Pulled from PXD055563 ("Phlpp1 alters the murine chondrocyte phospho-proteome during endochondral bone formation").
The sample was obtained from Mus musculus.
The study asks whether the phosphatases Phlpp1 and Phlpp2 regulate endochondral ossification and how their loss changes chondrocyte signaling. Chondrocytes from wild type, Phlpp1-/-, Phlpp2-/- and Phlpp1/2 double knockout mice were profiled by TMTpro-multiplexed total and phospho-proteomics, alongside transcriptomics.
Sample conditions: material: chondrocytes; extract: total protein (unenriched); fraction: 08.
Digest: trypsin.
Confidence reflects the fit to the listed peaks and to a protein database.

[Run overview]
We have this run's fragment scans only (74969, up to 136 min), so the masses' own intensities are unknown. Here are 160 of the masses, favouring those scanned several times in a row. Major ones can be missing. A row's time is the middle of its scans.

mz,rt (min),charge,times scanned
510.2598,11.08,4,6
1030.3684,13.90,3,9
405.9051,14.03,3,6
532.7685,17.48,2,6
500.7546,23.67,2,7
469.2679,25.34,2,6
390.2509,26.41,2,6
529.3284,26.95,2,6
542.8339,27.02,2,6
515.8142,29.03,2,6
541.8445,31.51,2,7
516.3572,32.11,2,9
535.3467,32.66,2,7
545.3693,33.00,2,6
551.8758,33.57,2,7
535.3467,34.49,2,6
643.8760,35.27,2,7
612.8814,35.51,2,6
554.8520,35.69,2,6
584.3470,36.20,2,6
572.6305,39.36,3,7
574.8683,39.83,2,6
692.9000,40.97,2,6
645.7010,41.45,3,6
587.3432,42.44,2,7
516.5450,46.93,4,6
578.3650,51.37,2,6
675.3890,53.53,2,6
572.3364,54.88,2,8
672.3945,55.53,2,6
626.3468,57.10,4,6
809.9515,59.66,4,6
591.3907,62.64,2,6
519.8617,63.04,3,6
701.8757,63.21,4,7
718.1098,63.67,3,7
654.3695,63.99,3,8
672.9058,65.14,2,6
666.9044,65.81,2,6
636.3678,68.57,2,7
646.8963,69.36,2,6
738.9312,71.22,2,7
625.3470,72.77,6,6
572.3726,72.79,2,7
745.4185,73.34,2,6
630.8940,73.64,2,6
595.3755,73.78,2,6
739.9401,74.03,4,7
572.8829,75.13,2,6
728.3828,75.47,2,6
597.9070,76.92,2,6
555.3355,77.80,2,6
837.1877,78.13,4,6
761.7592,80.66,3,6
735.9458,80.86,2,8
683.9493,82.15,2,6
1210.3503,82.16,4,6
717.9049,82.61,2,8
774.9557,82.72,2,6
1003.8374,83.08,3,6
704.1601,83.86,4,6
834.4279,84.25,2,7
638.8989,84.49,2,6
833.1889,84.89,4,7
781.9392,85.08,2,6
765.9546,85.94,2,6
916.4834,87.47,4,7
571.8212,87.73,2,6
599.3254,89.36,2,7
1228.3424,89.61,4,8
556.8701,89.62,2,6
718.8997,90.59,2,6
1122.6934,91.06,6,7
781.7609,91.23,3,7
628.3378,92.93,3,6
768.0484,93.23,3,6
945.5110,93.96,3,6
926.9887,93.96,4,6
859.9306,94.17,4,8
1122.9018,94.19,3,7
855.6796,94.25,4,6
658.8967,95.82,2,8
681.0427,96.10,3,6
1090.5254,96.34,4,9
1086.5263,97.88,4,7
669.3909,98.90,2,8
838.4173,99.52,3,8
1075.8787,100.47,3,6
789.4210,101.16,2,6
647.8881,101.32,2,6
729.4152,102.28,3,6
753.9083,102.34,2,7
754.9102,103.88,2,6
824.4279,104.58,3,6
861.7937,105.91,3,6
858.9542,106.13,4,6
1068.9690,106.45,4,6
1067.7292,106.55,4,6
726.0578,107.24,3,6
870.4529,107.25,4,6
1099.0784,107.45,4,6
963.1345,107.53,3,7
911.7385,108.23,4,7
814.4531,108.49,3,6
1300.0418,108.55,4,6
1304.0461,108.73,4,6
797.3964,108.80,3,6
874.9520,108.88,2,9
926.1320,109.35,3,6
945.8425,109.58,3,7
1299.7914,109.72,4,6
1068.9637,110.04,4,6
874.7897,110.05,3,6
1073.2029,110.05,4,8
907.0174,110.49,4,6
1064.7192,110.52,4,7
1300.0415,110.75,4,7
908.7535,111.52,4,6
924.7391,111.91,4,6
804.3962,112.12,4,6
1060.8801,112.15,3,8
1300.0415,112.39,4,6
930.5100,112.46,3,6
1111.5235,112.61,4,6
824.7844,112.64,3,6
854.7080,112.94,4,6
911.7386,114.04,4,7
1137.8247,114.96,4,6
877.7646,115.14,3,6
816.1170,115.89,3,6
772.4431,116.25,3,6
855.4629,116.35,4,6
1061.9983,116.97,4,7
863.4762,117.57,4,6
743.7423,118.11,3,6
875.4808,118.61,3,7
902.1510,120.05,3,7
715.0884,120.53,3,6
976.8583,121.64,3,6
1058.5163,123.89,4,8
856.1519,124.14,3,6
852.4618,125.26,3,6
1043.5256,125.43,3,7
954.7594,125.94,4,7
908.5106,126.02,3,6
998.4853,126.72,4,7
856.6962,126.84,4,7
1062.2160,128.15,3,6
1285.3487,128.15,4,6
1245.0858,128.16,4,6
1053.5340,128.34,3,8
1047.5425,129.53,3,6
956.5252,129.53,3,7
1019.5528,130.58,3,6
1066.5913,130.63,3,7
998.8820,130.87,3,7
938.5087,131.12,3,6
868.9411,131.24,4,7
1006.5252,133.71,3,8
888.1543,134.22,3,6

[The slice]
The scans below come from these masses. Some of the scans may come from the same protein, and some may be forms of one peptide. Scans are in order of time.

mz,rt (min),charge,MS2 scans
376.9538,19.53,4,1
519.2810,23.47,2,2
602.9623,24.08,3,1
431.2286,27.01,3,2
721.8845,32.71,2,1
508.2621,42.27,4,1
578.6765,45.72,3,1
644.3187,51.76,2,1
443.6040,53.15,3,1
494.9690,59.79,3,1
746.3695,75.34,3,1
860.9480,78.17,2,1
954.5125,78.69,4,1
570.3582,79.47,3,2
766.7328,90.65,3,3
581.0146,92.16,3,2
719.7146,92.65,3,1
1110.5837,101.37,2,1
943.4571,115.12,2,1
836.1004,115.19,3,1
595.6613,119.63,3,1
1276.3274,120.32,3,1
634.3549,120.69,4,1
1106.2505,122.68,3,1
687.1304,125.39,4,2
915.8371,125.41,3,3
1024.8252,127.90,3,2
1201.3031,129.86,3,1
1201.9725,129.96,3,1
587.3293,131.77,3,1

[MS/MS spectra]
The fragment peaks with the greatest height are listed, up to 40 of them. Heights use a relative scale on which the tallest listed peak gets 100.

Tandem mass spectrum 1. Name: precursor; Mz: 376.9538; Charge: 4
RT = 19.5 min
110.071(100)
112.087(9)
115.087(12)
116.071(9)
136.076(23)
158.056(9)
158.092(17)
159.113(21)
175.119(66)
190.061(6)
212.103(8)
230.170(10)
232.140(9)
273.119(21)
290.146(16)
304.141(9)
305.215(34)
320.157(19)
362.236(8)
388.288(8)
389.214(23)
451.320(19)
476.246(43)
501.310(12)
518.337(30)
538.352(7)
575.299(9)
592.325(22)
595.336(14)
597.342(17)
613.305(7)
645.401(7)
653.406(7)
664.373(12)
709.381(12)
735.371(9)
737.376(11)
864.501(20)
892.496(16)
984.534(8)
Possible peptides:
* [+304.2071]-GRYPNHSVDR 0.99
Assignments:
mz,ion
175.119,y1
290.146,y2
389.214,y3
476.246,y4
613.305,y5
362.236,b1
518.337,b2
892.496,b5
158.092,y1-NH3
273.119,y2-NH3
501.310,b2-NH3
664.373,b3-NH3
653.406,a3
864.501,a5
212.103,internal PN
110.071,immonium H
112.087,immonium R-NH3
136.076,immonium Y
305.215,tag ion

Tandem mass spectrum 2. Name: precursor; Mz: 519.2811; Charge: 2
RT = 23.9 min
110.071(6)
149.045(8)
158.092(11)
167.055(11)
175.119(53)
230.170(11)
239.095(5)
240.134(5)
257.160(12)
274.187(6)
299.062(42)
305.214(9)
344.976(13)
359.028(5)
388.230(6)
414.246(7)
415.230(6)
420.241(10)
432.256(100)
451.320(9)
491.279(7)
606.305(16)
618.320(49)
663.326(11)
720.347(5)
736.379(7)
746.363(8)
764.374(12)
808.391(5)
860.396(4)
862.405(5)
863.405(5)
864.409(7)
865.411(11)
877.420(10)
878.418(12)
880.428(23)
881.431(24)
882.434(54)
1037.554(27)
Possible peptides:
* [+304.2071]-N[+0.9840]ADGTVR 0.99
Assignments:
mz,ion
175.119,y1
274.187,y2
432.256,y4
618.320,y6
420.241,b1
491.279,b2
606.305,b3
663.326,b4
764.374,b5
158.092,y1-NH3
257.160,y2-NH3
414.246,y4-H2O
415.230,y4-NH3
746.363,b5-H2O
736.379,a5
1037.554,prec
305.214,tag ion

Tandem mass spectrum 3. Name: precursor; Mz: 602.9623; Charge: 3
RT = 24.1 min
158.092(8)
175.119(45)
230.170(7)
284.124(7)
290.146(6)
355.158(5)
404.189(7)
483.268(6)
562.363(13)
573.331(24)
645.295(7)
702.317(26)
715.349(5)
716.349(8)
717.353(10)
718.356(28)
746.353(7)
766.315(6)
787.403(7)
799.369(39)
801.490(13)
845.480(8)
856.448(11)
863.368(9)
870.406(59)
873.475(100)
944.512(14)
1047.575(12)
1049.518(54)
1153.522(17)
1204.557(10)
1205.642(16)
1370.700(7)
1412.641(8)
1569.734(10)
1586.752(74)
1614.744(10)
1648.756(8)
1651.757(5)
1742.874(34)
Possible peptides:
* [+304.2071]-REPADAPGGGTGM[+15.9949]DR 0.90
Assignments:
mz,ion
175.119,y1
290.146,y2
766.315,y8
863.368,y9
873.475,b5
944.512,b6
1370.700,b12
158.092,y1-NH3
645.295,y7-CH4SO
702.317,y8-CH4SO
799.369,y9-CH4SO
870.406,y10-CH4SO
1153.522,y13-CH4SO
573.331,b2-NH3
856.448,b5-NH3
1614.744,b14-H2O
562.363,a2
845.480,a5
284.124,internal PAD

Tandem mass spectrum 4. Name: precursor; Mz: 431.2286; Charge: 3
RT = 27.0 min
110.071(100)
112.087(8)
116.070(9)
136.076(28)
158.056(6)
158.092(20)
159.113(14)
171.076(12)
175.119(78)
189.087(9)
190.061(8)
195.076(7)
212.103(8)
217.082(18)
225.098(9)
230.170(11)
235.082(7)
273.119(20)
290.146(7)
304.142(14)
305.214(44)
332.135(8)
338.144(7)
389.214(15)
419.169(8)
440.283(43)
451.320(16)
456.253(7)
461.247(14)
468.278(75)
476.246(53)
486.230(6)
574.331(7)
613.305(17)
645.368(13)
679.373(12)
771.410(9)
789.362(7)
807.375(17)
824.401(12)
Relative to scan 1, this peptide measures about 213.12 Da lighter. Recurring here: that scan's y1, y2, y3, y4 and y5. Shifted by that mass: that scan's b5 to 679.373 (b3 here).
Possible peptides:
* [+304.2071]-YPNHSVDR 0.99
Assignments:
mz,ion
175.119,y1
290.146,y2
389.214,y3
476.246,y4
613.305,y5
824.401,y7
468.278,b1
679.373,b3
158.092,y1-NH3
273.119,y2-NH3
807.375,y7-NH3
440.283,a1
212.103,internal PN
225.098,internal HS
110.071,immonium H
112.087,immonium R-NH3
136.076,immonium Y
305.214,tag ion

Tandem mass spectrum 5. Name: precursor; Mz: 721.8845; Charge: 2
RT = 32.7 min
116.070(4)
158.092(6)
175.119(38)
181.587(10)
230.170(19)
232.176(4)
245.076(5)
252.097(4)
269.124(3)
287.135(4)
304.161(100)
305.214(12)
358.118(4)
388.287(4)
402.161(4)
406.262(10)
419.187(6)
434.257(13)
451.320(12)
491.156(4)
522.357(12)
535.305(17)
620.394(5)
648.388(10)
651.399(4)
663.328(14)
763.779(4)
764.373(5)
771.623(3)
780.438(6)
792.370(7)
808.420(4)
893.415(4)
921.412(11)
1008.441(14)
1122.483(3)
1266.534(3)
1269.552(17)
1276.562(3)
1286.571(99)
Possible peptides:
* [+304.2071]-ENDEEAK[+304.2071] 0.98
Assignments:
mz,ion
451.320,y1
522.357,y2
651.399,y3
780.438,y4
434.257,b1
663.328,b3
792.370,b4
921.412,b5
406.262,a1
764.373,a4
893.415,a5
305.214,tag ion
Apparently also in the isolation window: [+304.2071]-ETIC[+57.0215]SQDER/2 at m/z 721.35, with y1 175.119, y2 304.161, y3 419.187, b2 535.305, b3 648.388, b4 808.420, y8 1008.441

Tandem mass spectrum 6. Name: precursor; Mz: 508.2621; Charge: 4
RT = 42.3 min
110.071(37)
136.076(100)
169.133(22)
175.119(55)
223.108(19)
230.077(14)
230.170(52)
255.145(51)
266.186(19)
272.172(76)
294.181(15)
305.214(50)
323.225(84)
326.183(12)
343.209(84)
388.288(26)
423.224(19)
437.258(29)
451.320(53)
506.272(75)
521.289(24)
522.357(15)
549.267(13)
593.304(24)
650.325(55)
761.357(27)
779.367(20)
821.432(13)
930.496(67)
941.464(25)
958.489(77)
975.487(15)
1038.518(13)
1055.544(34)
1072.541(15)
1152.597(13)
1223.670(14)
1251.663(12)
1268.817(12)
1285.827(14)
Possible peptides:
* [+304.2071]-NDISSHPPVEGSYAPR 0.99
Assignments:
mz,ion
175.119,y1
272.172,y2
343.209,y3
506.272,y4
593.304,y5
650.325,y6
779.367,y7
975.487,y9
1072.541,y10
821.432,b5
958.489,b6
1055.544,b7
1152.597,b8
1251.663,b9
255.145,y2-NH3
326.183,y3-NH3
761.357,y7-H2O
941.464,b6-NH3
1038.518,b7-NH3
930.496,a6
1223.670,a9
294.181,internal PPV
423.224,internal PPVE
110.071,immonium H
136.076,immonium Y
305.214,tag ion

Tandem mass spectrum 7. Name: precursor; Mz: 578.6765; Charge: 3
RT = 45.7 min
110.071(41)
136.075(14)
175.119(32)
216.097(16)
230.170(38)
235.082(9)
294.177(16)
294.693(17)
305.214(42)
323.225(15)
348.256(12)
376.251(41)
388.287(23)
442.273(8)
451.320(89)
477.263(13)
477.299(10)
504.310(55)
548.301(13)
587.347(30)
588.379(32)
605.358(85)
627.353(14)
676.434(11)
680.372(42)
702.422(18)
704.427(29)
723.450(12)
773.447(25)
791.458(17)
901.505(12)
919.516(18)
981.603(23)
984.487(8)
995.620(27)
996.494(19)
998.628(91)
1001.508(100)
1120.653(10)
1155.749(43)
Possible peptides:
* [+304.2071]-AQTVSQINHK[+304.2071] 0.99
Assignments:
mz,ion
451.320,y1
588.379,y2
294.693,y2^2
702.422,y3
376.251,b1
504.310,b2
605.358,b3
704.427,b4
791.458,b5
919.516,b6
587.347,b3-H2O
773.447,b5-H2O
901.505,b6-H2O
348.256,a1
676.434,a4
216.097,internal SQ
110.071,immonium H
305.214,tag ion

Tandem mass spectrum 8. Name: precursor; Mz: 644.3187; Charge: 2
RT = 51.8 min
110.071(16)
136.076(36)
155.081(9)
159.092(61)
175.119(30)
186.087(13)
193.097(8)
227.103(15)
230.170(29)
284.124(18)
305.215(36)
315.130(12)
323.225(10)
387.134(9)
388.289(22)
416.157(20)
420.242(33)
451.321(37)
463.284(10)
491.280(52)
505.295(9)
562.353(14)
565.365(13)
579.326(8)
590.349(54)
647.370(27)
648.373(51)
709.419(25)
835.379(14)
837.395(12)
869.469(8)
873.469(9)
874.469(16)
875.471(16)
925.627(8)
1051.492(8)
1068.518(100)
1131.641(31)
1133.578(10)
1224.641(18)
Possible peptides:
* DGWGYGSNK[+304.2071] 0.75
Assignments:
mz,ion
451.321,y1
565.365,y2
709.419,y4
416.157,b4
136.076,immonium Y
159.092,immonium W
305.215,tag ion

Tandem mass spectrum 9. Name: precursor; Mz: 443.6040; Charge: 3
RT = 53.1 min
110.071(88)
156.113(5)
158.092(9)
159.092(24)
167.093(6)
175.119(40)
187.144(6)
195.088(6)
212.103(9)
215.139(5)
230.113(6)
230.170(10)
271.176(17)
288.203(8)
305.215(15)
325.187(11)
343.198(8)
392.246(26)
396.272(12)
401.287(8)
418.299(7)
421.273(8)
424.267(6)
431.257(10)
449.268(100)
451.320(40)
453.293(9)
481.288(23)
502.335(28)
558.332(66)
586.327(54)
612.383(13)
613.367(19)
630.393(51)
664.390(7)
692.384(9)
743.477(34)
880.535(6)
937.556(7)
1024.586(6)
Possible peptides:
* [+304.2071]-SGHIQTLLR 0.99
Assignments:
mz,ion
175.119,y1
288.203,y2
401.287,y3
502.335,y4
630.393,y5
743.477,y6
880.535,y7
937.556,y8
392.246,b1
449.268,b2
586.327,b3
158.092,y1-NH3
271.176,y2-NH3
612.383,y5-H2O
613.367,y5-NH3
431.257,b2-H2O
421.273,a2
558.332,a3
167.093,internal GH-CO
187.144,internal TL-CO
195.088,internal GH
212.103,internal QT-H2O
215.139,internal TL
230.113,internal QT
325.187,internal IQT-H2O
343.198,internal IQT
110.071,immonium H
305.215,tag ion

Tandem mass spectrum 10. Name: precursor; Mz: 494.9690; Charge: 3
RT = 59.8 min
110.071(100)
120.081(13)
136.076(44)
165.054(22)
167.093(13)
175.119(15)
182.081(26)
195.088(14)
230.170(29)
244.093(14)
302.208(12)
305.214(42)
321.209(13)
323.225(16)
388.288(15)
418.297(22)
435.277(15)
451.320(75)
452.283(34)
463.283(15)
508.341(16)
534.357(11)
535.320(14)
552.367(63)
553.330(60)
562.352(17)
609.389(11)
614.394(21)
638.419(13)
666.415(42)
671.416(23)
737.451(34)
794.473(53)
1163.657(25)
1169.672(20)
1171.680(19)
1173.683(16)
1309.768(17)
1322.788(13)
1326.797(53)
Possible peptides:
* [+304.2071]-FTLAGHTK[+304.2071] 0.99
Assignments:
mz,ion
451.320,y1
552.367,y2
452.283,b1
553.330,b2
666.415,b3
737.451,b4
794.473,b5
534.357,y2-H2O
671.416,y3-H2O
535.320,b2-H2O
638.419,a3
167.093,internal GH-CO
195.088,internal GH
110.071,immonium H
120.081,immonium F
305.214,tag ion

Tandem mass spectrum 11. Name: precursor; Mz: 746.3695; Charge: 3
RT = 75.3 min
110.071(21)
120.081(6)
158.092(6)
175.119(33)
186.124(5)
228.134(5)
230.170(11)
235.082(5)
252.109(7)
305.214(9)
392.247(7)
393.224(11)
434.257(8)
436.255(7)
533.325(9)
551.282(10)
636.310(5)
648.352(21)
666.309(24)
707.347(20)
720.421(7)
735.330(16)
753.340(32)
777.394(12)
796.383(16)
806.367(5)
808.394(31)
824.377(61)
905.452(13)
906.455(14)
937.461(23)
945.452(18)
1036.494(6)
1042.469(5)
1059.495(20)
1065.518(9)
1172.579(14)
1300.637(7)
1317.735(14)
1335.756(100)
Possible peptides:
* [+304.2071]-MDDSALQLNHTANEFAR 0.99
Assignments:
mz,ion
175.119,y1
393.224,y3
636.310,y5
707.347,y6
808.394,y7
945.452,y8
1059.495,y9
1172.579,y10
1300.637,y11
436.255,b1
551.282,b2
666.309,b3
753.340,b4
824.377,b5
937.461,b6
1065.518,b7
158.092,y1-NH3
1042.469,y9-NH3
777.394,y14-H2O^2
735.330,b4-H2O
806.367,b5-H2O
796.383,a5
228.134,internal LN
252.109,internal NH
110.071,immonium H
120.081,immonium F
305.214,tag ion

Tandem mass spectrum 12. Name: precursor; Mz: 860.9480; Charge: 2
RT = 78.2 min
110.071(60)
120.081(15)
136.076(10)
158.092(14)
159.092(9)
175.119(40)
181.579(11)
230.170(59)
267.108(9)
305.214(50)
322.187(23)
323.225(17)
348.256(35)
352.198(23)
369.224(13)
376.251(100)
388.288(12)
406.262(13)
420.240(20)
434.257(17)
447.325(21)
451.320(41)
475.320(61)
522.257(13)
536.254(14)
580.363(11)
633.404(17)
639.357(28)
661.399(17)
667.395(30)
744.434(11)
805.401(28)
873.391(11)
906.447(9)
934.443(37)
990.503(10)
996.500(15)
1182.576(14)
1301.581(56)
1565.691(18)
Possible peptides:
* [+304.2071]-AVWM[+15.9949]MDSEK[+304.2071] 0.50
* [+304.2071]-AVWMM[+15.9949]DSEK[+304.2071] 0.45
Assignments (first sequence):
mz,ion
451.320,y1
580.363,y2
667.395,y3
376.251,b1
475.320,b2
661.399,b3
996.500,y6-CH4SO
1182.576,y7-CH4SO
744.434,b4-CH4SO
990.503,b6-CH4SO
348.256,a1
447.325,a2
633.404,a3
159.092,immonium W
305.214,tag ion

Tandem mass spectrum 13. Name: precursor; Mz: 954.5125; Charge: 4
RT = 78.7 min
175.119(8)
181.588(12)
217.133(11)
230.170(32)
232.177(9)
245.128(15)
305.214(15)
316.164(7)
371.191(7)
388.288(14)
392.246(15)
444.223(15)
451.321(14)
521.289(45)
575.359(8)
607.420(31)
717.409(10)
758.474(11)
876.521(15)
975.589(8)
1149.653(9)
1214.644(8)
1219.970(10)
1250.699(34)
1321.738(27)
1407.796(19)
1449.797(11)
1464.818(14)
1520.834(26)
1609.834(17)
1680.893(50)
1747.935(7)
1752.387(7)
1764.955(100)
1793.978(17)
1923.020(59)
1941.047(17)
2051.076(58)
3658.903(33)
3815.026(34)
Possible peptides:
* [+304.2071]-SEPVK[+304.2071]EEGSELEQPFAQATSSVGPDRK[+304.2071] 0.99
Assignments:
mz,ion
451.321,y1
607.420,y2
876.521,y5
975.589,y6
1149.653,y8
1250.699,y9
1321.738,y10
1449.797,y11
1520.834,y12
1764.955,y14
392.246,b1
521.289,b2
717.409,b4
575.359,b5^2
1407.796,b7
1464.818,b8
1680.893,b10
1793.978,b11
1923.020,b12
2051.076,b13
1747.935,y14-NH3
3815.026,prec
217.133,internal PF-CO
245.128,internal PF
316.164,internal PFA
371.191,internal LEQ
444.223,internal QPFA
758.474,internal EPVK[+304.2071]
305.214,tag ion

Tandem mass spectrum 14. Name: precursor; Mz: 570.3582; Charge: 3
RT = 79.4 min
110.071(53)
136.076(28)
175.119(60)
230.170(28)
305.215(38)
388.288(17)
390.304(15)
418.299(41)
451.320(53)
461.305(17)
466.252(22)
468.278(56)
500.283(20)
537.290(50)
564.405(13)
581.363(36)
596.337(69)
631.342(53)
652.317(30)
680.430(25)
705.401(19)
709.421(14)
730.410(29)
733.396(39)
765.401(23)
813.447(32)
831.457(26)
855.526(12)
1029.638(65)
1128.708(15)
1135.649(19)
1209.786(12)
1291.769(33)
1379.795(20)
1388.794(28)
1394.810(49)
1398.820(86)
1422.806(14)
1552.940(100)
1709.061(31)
Possible peptides:
* [+304.2071]-IYVPK[+304.2071]PLDR 0.99
Assignments:
mz,ion
175.119,y1
500.283,y4
1029.638,y6
1128.708,y7
1291.769,y8
418.299,b1
581.363,b2
680.430,b3
1209.786,b5
390.304,a1
1709.061,prec
855.526,internal PK[+304.2071]PLD
136.076,immonium Y
305.215,tag ion

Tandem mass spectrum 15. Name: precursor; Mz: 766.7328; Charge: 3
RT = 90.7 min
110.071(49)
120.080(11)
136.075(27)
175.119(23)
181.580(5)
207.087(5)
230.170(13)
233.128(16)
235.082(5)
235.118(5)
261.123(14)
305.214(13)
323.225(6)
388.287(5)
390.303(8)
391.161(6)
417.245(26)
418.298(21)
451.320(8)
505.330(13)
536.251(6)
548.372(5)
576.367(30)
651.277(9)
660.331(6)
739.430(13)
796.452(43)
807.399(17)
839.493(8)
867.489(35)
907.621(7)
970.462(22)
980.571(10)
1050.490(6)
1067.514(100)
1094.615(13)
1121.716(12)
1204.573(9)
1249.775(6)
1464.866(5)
Possible peptides:
* [+304.2071]-ISAYGALNHPYFQDLER 0.99
Assignments:
mz,ion
175.119,y1
417.245,y3
660.331,y5
807.399,y6
970.462,y7
1067.514,y8
1204.573,y9
418.298,b1
505.330,b2
576.367,b3
739.430,b4
796.452,b5
867.489,b6
980.571,b7
1094.615,b8
1050.490,y8-NH3
390.303,a1
548.372,a3
839.493,a6
233.128,internal PY-CO
235.118,internal HP
261.123,internal PY
391.161,internal FQD
536.251,internal PYFQ
651.277,internal PYFQD
110.071,immonium H
120.080,immonium F
136.075,immonium Y
305.214,tag ion

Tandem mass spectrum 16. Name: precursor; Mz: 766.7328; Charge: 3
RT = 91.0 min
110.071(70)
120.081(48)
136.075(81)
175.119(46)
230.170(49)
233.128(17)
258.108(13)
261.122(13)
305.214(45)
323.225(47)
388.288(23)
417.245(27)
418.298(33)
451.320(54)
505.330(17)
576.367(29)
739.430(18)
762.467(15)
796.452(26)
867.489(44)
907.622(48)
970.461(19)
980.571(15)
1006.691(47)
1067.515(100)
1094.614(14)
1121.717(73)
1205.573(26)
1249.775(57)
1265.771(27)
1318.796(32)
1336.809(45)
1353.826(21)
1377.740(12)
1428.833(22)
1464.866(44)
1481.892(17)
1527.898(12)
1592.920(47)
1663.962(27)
Same precursor as scan 15 and at about the same time. The peaks in common include that scan's b5, b6, b7, b8, y1, y3, y7 and y8.
Possible peptides:
* [+304.2071]-ISAYGALNHPYFQDLER 0.99
Assignments:
mz,ion
175.119,y1
417.245,y3
970.461,y7
1067.515,y8
418.298,b1
505.330,b2
576.367,b3
739.430,b4
796.452,b5
867.489,b6
980.571,b7
1094.614,b8
233.128,internal PY-CO
261.122,internal PY
110.071,immonium H
120.081,immonium F
136.075,immonium Y
305.214,tag ion

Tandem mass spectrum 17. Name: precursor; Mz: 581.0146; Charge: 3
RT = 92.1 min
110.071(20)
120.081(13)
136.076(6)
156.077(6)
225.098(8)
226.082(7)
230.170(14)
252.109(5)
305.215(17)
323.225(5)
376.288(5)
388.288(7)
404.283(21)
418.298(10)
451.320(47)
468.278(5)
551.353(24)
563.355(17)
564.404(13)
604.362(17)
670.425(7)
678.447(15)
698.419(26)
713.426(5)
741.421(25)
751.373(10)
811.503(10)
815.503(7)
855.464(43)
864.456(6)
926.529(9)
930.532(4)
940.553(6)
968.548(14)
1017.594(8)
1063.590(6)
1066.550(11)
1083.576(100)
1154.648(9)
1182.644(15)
Possible peptides:
* [+304.2071]-VFFIN[+0.9840]HNIK[+304.2071] 0.99
Assignments:
mz,ion
451.320,y1
564.404,y2
678.447,y3
815.503,y4
930.532,y5
404.283,b1
551.353,b2
698.419,b3
811.503,b4
926.529,b5
1063.590,b6
376.288,a1
670.425,a3
110.071,immonium H
120.081,immonium F
305.215,tag ion

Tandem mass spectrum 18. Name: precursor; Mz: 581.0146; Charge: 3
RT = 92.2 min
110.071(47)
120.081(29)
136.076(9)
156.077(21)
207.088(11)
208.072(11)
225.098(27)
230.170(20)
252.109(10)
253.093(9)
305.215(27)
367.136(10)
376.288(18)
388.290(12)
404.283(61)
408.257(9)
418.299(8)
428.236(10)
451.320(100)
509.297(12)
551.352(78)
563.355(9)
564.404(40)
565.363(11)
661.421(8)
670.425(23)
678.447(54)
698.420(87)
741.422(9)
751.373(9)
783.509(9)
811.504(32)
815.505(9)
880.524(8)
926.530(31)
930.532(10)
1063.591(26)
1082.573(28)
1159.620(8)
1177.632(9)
Same precursor as scan 17 and at about the same time. Recurring here: scan 17's b4, b5, b6, y1, y2, y3, y4 and y5.
Possible peptides:
* [+304.2071]-VFFIN[+0.9840]HNIK[+304.2071] 0.99
Assignments:
mz,ion
451.320,y1
564.404,y2
678.447,y3
815.505,y4
408.257,y4^2
930.532,y5
404.283,b1
551.352,b2
698.420,b3
811.504,b4
926.530,b5
1063.591,b6
1177.632,b7
661.421,y3-NH3
1159.620,b7-H2O
376.288,a1
670.425,a3
783.509,a4
225.098,internal N[+0.9840]H-CO
252.109,internal HN
253.093,internal N[+0.9840]H
367.136,internal N[+0.9840]HN
110.071,immonium H
120.081,immonium F
305.215,tag ion

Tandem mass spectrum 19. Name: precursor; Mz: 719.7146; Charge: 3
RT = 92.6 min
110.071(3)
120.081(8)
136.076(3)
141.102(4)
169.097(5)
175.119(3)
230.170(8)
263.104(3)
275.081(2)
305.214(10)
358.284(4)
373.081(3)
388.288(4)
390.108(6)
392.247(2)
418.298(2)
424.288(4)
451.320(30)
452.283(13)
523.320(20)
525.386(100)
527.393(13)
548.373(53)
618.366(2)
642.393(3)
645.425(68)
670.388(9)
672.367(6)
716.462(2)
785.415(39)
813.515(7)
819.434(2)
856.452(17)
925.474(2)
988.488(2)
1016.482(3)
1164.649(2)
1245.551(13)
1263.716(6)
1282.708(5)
Possible peptides:
* [+304.2071]-FAFDAC[+57.0215]NDVPAPPK[+304.2071] 0.99
Assignments:
mz,ion
451.320,y1
548.373,y2
645.425,y3
716.462,y4
813.515,y5
452.283,b1
523.320,b2
670.388,b3
785.415,b4
856.452,b5
1016.482,b6
1245.551,b8
424.288,a1
642.393,a3
988.488,a6
141.102,internal PA-CO
169.097,internal PA
263.104,internal FD
275.081,internal C[+57.0215]N
390.108,internal C[+57.0215]ND
120.081,immonium F
305.214,tag ion

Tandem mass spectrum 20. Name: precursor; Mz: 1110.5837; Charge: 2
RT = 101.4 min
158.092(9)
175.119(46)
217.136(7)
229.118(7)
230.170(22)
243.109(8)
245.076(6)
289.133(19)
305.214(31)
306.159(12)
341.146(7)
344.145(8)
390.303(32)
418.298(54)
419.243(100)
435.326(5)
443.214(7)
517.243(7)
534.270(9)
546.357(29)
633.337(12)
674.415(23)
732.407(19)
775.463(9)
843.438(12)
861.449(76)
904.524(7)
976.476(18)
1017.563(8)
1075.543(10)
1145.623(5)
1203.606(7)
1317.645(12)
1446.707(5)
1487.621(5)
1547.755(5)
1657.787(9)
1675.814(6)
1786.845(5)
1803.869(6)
Possible peptides:
* [+304.2071]-LQQTQNQVDEVVDIMR 0.99
Assignments:
mz,ion
175.119,y1
306.159,y2
419.243,y3
534.270,y4
633.337,y5
732.407,y6
861.449,y7
976.476,y8
1075.543,y9
1203.606,y10
1317.645,y11
418.298,b1
546.357,b2
674.415,b3
775.463,b4
1017.563,b6
1145.623,b7
158.092,y1-NH3
289.133,y2-NH3
517.243,y4-NH3
843.438,y7-H2O
1657.787,y14-NH3
390.303,a1
229.118,internal EV
243.109,internal QN
245.076,internal DE
344.145,internal VDE
443.214,internal VDEV
305.214,tag ion

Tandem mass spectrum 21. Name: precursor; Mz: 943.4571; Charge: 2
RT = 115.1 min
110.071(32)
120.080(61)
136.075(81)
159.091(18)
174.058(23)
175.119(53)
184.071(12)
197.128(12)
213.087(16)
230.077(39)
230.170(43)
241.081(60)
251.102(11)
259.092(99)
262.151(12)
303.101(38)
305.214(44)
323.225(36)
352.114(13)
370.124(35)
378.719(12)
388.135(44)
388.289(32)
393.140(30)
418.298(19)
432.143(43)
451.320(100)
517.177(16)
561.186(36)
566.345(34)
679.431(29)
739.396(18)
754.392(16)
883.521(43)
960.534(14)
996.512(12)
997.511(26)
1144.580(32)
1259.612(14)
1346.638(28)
Possible peptides:
* [+42.0106]-MEEEEEAIGFLDK[+304.2071] 0.99
Assignments:
mz,ion
451.320,y1
566.345,y2
679.431,y3
883.521,y5
174.058,b1
303.101,b2
432.143,b3
561.186,b4
370.124,internal EEE-H2O
388.135,internal EEE
517.177,internal EEEE
120.080,immonium F
305.214,tag ion

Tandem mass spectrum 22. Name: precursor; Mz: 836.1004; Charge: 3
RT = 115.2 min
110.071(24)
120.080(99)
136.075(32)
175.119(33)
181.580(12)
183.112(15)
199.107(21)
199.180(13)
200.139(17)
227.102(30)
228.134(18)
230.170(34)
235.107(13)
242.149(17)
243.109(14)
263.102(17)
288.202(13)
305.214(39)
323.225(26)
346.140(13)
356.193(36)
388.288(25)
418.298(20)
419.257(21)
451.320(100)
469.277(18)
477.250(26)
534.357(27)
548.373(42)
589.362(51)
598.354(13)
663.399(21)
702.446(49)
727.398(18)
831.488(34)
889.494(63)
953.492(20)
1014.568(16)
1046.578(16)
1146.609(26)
Possible peptides:
* ILQNIQVFDFTFSPEEM[+15.9949]K[+304.2071] 0.85
Assignments:
mz,ion
451.320,y1
598.354,y2
727.398,y3
953.492,y5
477.250,y5^2
469.277,b4
534.357,y2-CH4SO
663.399,y3-CH4SO
889.494,y5-CH4SO
199.180,a2
356.193,internal LQN
120.080,immonium F
305.214,tag ion

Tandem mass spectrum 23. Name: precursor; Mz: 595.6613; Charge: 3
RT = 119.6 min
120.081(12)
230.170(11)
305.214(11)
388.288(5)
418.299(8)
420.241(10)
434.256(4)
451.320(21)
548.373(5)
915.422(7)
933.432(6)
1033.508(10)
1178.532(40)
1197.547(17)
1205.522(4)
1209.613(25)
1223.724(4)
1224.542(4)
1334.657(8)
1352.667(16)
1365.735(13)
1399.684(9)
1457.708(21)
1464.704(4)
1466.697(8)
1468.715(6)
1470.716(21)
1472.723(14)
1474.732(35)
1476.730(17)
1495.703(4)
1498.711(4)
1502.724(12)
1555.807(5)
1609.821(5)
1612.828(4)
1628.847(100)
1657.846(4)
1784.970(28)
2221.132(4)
Possible peptides: not identified

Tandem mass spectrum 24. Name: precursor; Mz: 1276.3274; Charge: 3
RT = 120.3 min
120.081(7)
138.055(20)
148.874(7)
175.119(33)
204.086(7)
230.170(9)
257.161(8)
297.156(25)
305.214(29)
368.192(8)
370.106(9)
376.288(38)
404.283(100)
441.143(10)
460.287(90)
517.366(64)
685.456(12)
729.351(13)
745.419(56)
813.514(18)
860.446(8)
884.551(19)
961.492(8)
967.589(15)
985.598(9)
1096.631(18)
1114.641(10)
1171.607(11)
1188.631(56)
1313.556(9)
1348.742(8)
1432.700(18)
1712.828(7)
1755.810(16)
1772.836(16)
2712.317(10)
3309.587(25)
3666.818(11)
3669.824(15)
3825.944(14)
Possible peptides:
* [+304.2071]-VLPAQATEYAFAFIQVPQDEDARTDAVDSVVR at M+1 0.99
Assignments:
mz,ion
175.119,y1
460.287,y4
745.419,y7
860.446,y8
961.492,y9
1188.631,y11
1432.700,y13
1772.836,y16
2712.317,y24
3309.587,y30
404.283,b1
517.366,b2
685.456,b4
813.514,b5
884.551,b6
985.598,b7
1114.641,b8
1348.742,b10
257.161,y2-NH3
1171.607,y11-NH3
1755.810,y16-NH3
967.589,b7-H2O
1096.631,b8-H2O
376.288,a1
3825.944,prec
297.156,internal PAQ
368.192,internal PAQA
120.081,immonium F
305.214,tag ion

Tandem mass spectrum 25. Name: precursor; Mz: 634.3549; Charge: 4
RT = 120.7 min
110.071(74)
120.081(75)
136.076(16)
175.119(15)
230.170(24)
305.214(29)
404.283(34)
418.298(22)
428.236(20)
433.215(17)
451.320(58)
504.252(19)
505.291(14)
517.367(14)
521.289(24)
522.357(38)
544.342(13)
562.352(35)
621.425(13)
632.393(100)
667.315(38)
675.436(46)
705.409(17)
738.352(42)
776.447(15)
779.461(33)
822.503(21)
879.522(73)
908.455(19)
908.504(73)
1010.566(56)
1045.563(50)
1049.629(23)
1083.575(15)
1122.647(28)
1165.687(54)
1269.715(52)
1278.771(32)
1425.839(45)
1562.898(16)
Possible peptides: no peptide assigned

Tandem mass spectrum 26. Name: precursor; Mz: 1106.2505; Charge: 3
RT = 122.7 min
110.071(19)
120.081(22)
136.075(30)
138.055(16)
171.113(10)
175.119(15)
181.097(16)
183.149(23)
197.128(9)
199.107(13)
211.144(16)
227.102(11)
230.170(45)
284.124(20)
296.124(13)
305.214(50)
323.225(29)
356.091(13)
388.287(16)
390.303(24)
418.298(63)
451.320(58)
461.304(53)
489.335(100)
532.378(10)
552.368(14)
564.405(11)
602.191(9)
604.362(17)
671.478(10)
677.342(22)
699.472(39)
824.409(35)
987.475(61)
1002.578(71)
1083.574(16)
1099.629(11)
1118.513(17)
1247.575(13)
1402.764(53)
Possible peptides:
* [+304.2071]-ENEFYMQ[+0.9840]LLQQALPPEQQMLQK[+304.2071] at M+1 0.45
* [+304.2071]-ENEFYMQLLQQALPPEQQMLQK[+304.2071] at M+2 0.20
Assignments (first sequence):
mz,ion
451.320,y1
1402.764,y9
677.342,b3
824.409,b4
987.475,b5
1118.513,b6
120.081,immonium F
136.075,immonium Y
305.214,tag ion

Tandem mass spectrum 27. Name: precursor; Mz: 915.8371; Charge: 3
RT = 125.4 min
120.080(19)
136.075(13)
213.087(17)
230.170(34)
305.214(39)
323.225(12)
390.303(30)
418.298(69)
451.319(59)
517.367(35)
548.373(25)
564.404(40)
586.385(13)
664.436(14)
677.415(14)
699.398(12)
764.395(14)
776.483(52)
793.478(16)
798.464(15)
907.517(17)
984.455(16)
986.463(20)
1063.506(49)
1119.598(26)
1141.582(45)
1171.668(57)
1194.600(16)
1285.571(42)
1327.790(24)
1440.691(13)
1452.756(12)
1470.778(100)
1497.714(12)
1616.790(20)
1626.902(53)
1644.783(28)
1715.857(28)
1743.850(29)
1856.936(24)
Possible peptides:
* [+304.2071]-IVFENPDPSDGFVLIPDLK[+304.2071], carrying a sodium ion in place of a proton (+21.982 Da) at an undetermined site 0.90
Assignments:
mz,ion
451.319,y1
564.404,y2
776.483,y4
1626.902,y12
418.298,b1
517.367,b2
664.436,b3
793.478,b4
907.517,b5
1119.598,b7
1440.691,b10
1497.714,b11
1644.783,b12
1743.850,b13
1856.936,b14
390.303,a1
1616.790,a12
1715.857,a13
213.087,internal PD
120.080,immonium F
305.214,tag ion

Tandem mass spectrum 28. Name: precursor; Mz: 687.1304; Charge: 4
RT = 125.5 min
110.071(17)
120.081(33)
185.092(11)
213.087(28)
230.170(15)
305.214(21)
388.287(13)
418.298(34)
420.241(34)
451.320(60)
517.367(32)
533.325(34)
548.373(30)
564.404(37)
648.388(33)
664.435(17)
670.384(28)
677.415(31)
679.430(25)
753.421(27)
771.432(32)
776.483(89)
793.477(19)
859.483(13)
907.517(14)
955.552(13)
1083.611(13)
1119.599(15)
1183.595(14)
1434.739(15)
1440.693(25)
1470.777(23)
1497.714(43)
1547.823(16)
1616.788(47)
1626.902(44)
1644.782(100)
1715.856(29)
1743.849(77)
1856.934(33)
The same neutral mass as scan 27, in a different charge state and at about the same time. Shared peaks include that scan's b11, b12, b13, b14, y1, y2, y4 and y12.
Possible peptides:
* [+304.2071]-IVFENPDPSDGFVLIPDLK[+304.2071], carrying a sodium ion in place of a proton (+21.982 Da) at an undetermined site 0.90
Assignments:
mz,ion
451.320,y1
564.404,y2
679.430,y3
776.483,y4
1626.902,y12
418.298,b1
517.367,b2
664.435,b3
793.477,b4
907.517,b5
1119.599,b7
1440.693,b10
1497.714,b11
1644.782,b12
1743.849,b13
1856.934,b14
1616.788,a12
1715.856,a13
185.092,internal PS
213.087,internal PD
120.081,immonium F
305.214,tag ion

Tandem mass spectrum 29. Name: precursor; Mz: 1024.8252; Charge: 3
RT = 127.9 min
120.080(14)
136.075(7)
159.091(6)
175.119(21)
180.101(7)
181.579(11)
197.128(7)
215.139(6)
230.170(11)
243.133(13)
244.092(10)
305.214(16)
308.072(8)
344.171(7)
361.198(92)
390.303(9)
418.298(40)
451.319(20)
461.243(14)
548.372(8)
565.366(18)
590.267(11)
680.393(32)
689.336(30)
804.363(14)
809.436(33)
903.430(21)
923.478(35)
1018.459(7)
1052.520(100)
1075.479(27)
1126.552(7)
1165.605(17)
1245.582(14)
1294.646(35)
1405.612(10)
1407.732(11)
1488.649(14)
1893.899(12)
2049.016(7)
Possible peptides:
* [+304.2071]-IFDENELELLM[+15.9949]C[+57.0215]GLGDVDVNDWR 0.99
Assignments:
mz,ion
175.119,y1
361.198,y2
590.267,y4
689.336,y5
804.363,y6
903.430,y7
1018.459,y8
1075.479,y9
1245.582,y11
1405.612,y12
418.298,b1
565.366,b2
680.393,b3
809.436,b4
923.478,b5
1052.520,b6
1165.605,b7
1294.646,b8
1407.732,b9
344.171,y2-NH3
1488.649,y13-CH4SO
390.303,a1
215.139,internal EL-CO
243.133,internal EL
244.092,internal EN
308.072,internal M[+15.9949]C[+57.0215]
120.080,immonium F
159.091,immonium W
305.214,tag ion

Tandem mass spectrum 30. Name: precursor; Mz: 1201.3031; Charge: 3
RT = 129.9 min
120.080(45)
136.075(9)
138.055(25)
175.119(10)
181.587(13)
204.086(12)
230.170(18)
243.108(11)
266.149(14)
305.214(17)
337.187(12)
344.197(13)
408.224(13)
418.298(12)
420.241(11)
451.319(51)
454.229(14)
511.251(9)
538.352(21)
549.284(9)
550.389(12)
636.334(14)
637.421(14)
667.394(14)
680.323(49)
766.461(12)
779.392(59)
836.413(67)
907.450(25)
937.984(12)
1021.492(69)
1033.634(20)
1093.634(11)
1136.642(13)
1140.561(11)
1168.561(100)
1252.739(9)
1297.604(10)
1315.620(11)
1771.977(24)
Possible peptides:
* [+304.2071]-DEMVGANFFLTLSTPPAAALDLQEVESK[+304.2071] 0.99
Assignments:
mz,ion
451.319,y1
538.352,y2
667.394,y3
766.461,y4
1136.642,y7
1771.977,y14
420.241,b1
549.284,b2
680.323,b3
779.392,b4
836.413,b5
907.450,b6
1021.492,b7
1168.561,b8
1315.620,b9
1140.561,a8
243.108,internal GAN
266.149,internal PPA
337.187,internal PPAA
408.224,internal PPAAA
120.080,immonium F
305.214,tag ion

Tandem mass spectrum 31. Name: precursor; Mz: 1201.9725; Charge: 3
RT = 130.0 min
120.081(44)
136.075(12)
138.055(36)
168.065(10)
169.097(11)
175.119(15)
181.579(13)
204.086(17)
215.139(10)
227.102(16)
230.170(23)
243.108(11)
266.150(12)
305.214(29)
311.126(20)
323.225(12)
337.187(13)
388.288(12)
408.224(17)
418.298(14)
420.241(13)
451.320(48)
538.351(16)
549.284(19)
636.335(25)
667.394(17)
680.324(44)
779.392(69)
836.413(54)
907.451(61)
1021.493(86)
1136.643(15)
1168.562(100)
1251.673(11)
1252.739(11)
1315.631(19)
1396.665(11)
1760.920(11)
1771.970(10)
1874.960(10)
Possible peptides:
* [+304.2071]-DEMVGANFFLTLSTPPAAALDLQEVESK[+304.2071] at M+2 0.99
Assignments:
mz,ion
451.320,y1
538.351,y2
667.394,y3
1136.643,y7
1251.673,y8
1771.970,y14
420.241,b1
549.284,b2
680.324,b3
779.392,b4
836.413,b5
907.451,b6
1021.493,b7
1168.562,b8
1315.631,b9
169.097,internal PA
215.139,internal LT
243.108,internal GAN
266.150,internal PPA
337.187,internal PPAA
408.224,internal PPAAA
120.081,immonium F
305.214,tag ion

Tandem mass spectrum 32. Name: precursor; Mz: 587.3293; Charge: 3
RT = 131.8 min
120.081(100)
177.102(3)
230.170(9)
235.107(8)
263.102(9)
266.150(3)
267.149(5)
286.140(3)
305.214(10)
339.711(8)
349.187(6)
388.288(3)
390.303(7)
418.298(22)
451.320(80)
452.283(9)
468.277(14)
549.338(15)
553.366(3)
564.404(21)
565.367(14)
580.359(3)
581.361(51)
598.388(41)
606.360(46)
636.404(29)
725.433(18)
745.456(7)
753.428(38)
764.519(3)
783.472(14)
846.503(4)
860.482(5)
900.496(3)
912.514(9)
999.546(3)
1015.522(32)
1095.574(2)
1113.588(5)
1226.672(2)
Possible peptides:
* [+304.2071]-LMGFFDFFK[+304.2071] 0.99
Assignments:
mz,ion
451.320,y1
598.388,y2
745.456,y3
860.482,y4
418.298,b1
549.338,b2
606.360,b3
753.428,b4
900.496,b5
1015.522,b6
581.361,y2-NH3
390.303,a1
725.433,a4
235.107,internal FD-CO
263.102,internal FD
120.081,immonium F
305.214,tag ion

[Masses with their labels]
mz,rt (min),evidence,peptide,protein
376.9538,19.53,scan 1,[+304.2071]-GRYPNHSVDR,Safb
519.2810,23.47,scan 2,[+304.2071]-N[+0.9840]ADGTVR,Akr1a1
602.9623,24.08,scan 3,[+304.2071]-REPADAPGGGTGM[+15.9949]DR,Safb
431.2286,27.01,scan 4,[+304.2071]-YPNHSVDR,Safb
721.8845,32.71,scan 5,[+304.2071]-ENDEEAK[+304.2071],Poglut3
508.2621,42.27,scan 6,[+304.2071]-NDISSHPPVEGSYAPR,Snd1
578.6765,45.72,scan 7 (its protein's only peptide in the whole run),[+304.2071]-AQTVSQINHK[+304.2071],Gopc (rests on one peptide)
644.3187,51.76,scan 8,DGWGYGSNK[+304.2071] (uncertain),"Safb, if the peptide is right"
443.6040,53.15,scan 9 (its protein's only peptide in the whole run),[+304.2071]-SGHIQTLLR,Tmed5 (rests on one peptide)
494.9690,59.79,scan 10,[+304.2071]-FTLAGHTK[+304.2071],Wdr5
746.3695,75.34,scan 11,[+304.2071]-MDDSALQLNHTANEFAR,Snx18
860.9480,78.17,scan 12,[+304.2071]-AVWM[+15.9949]MDSEK[+304.2071] (site uncertain),Nedd4
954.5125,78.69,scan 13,[+304.2071]-SEPVK[+304.2071]EEGSELEQPFAQATSSVGPDRK[+304.2071],Safb (or a close relative)
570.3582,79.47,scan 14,[+304.2071]-IYVPK[+304.2071]PLDR,Poglut3
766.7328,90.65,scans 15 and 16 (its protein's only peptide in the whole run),[+304.2071]-ISAYGALNHPYFQDLER,Cdk6 (rests on one peptide)
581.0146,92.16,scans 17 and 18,[+304.2071]-VFFIN[+0.9840]HNIK[+304.2071],Nedd4
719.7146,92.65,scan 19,[+304.2071]-FAFDAC[+57.0215]NDVPAPPK[+304.2071],Safb (or a close relative)
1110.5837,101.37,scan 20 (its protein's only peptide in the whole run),[+304.2071]-LQQTQNQVDEVVDIMR,Vamp3 (rests on one peptide)
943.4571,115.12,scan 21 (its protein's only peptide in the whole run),[+42.0106]-MEEEEEAIGFLDK[+304.2071],Abr (rests on one peptide)
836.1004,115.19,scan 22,ILQNIQVFDFTFSPEEM[+15.9949]K[+304.2071],Akr1a1
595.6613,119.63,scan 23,unknown,-
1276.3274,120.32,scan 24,[+304.2071]-VLPAQATEYAFAFIQVPQDEDARTDAVDSVVR at M+1,Snd1
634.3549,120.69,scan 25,unknown,-
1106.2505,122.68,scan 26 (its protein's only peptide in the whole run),[+304.2071]-ENEFYMQ[+0.9840]LLQQALPPEQQMLQK[+304.2071] at M+1 (only a guess),"Maco1, if the peptide is right (rests on one peptide)"
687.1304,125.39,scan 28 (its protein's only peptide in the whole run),[+304.2071]-IVFENPDPSDGFVLIPDLK[+304.2071] with a sodium ion in place of a proton (+21.982 Da) (unlocalised),Dcps (rests on one peptide)
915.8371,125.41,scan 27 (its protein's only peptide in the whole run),"[+304.2071]-IVFENPDPSDGFVLIPDLK[+304.2071], carrying a sodium ion in place of a proton (+21.982 Da) at an undetermined site",Dcps (rests on one peptide)
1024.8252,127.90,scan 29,[+304.2071]-IFDENELELLM[+15.9949]C[+57.0215]GLGDVDVNDWR,Nedd4 (or a close relative)
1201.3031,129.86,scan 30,[+304.2071]-DEMVGANFFLTLSTPPAAALDLQEVESK[+304.2071],Snx18
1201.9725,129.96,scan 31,[+304.2071]-DEMVGANFFLTLSTPPAAALDLQEVESK[+304.2071] at M+2,Snx18
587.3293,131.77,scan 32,[+304.2071]-LMGFFDFFK[+304.2071],Poglut3

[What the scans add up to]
- Scans 1, 3, 4, 13 and 19: 5 peptides of Scaffold attachment factor B1 (Safb, D3YXK2). These scans cover residues 227-253, 317-331, 379-392 and 777-786 of its 937 residues. 2 of the peptides could also come from a close relative. Scan 8 may belong here too.
- Scans 2 and 22: 2 peptides of Aldo-keto reductase family 1 member A1 (Akr1a1, Q9JII6). These scans cover residues 128-134 and 270-287 of its 325 residues.
- Scans 5, 14 and 32: 3 peptides of Protein O-glucosyltransferase 3 (Poglut3, G5E897). These scans cover residues 82-90, 354-362 and 428-434 of its 503 residues.
- Scans 6 and 24: 2 peptides of Staphylococcal nuclease domain-containing protein 1 (Snd1, Q78PY7). These scans cover residues 716-731 and 788-819 of its 910 residues.
- Scans 11, 30 and 31: 2 peptides of Sorting nexin-18 (Snx18, Q91ZR2). These scans cover residues 390-417 and 428-444 of its 614 residues.
- Scans 12, 17, 18 and 29: 3 peptides of E3 ubiquitin-protein ligase NEDD4 (Nedd4, P46935). These scans cover residues 476-484, 754-776 and 798-806 of its 887 residues. 1 of the peptides could also come from a close relative.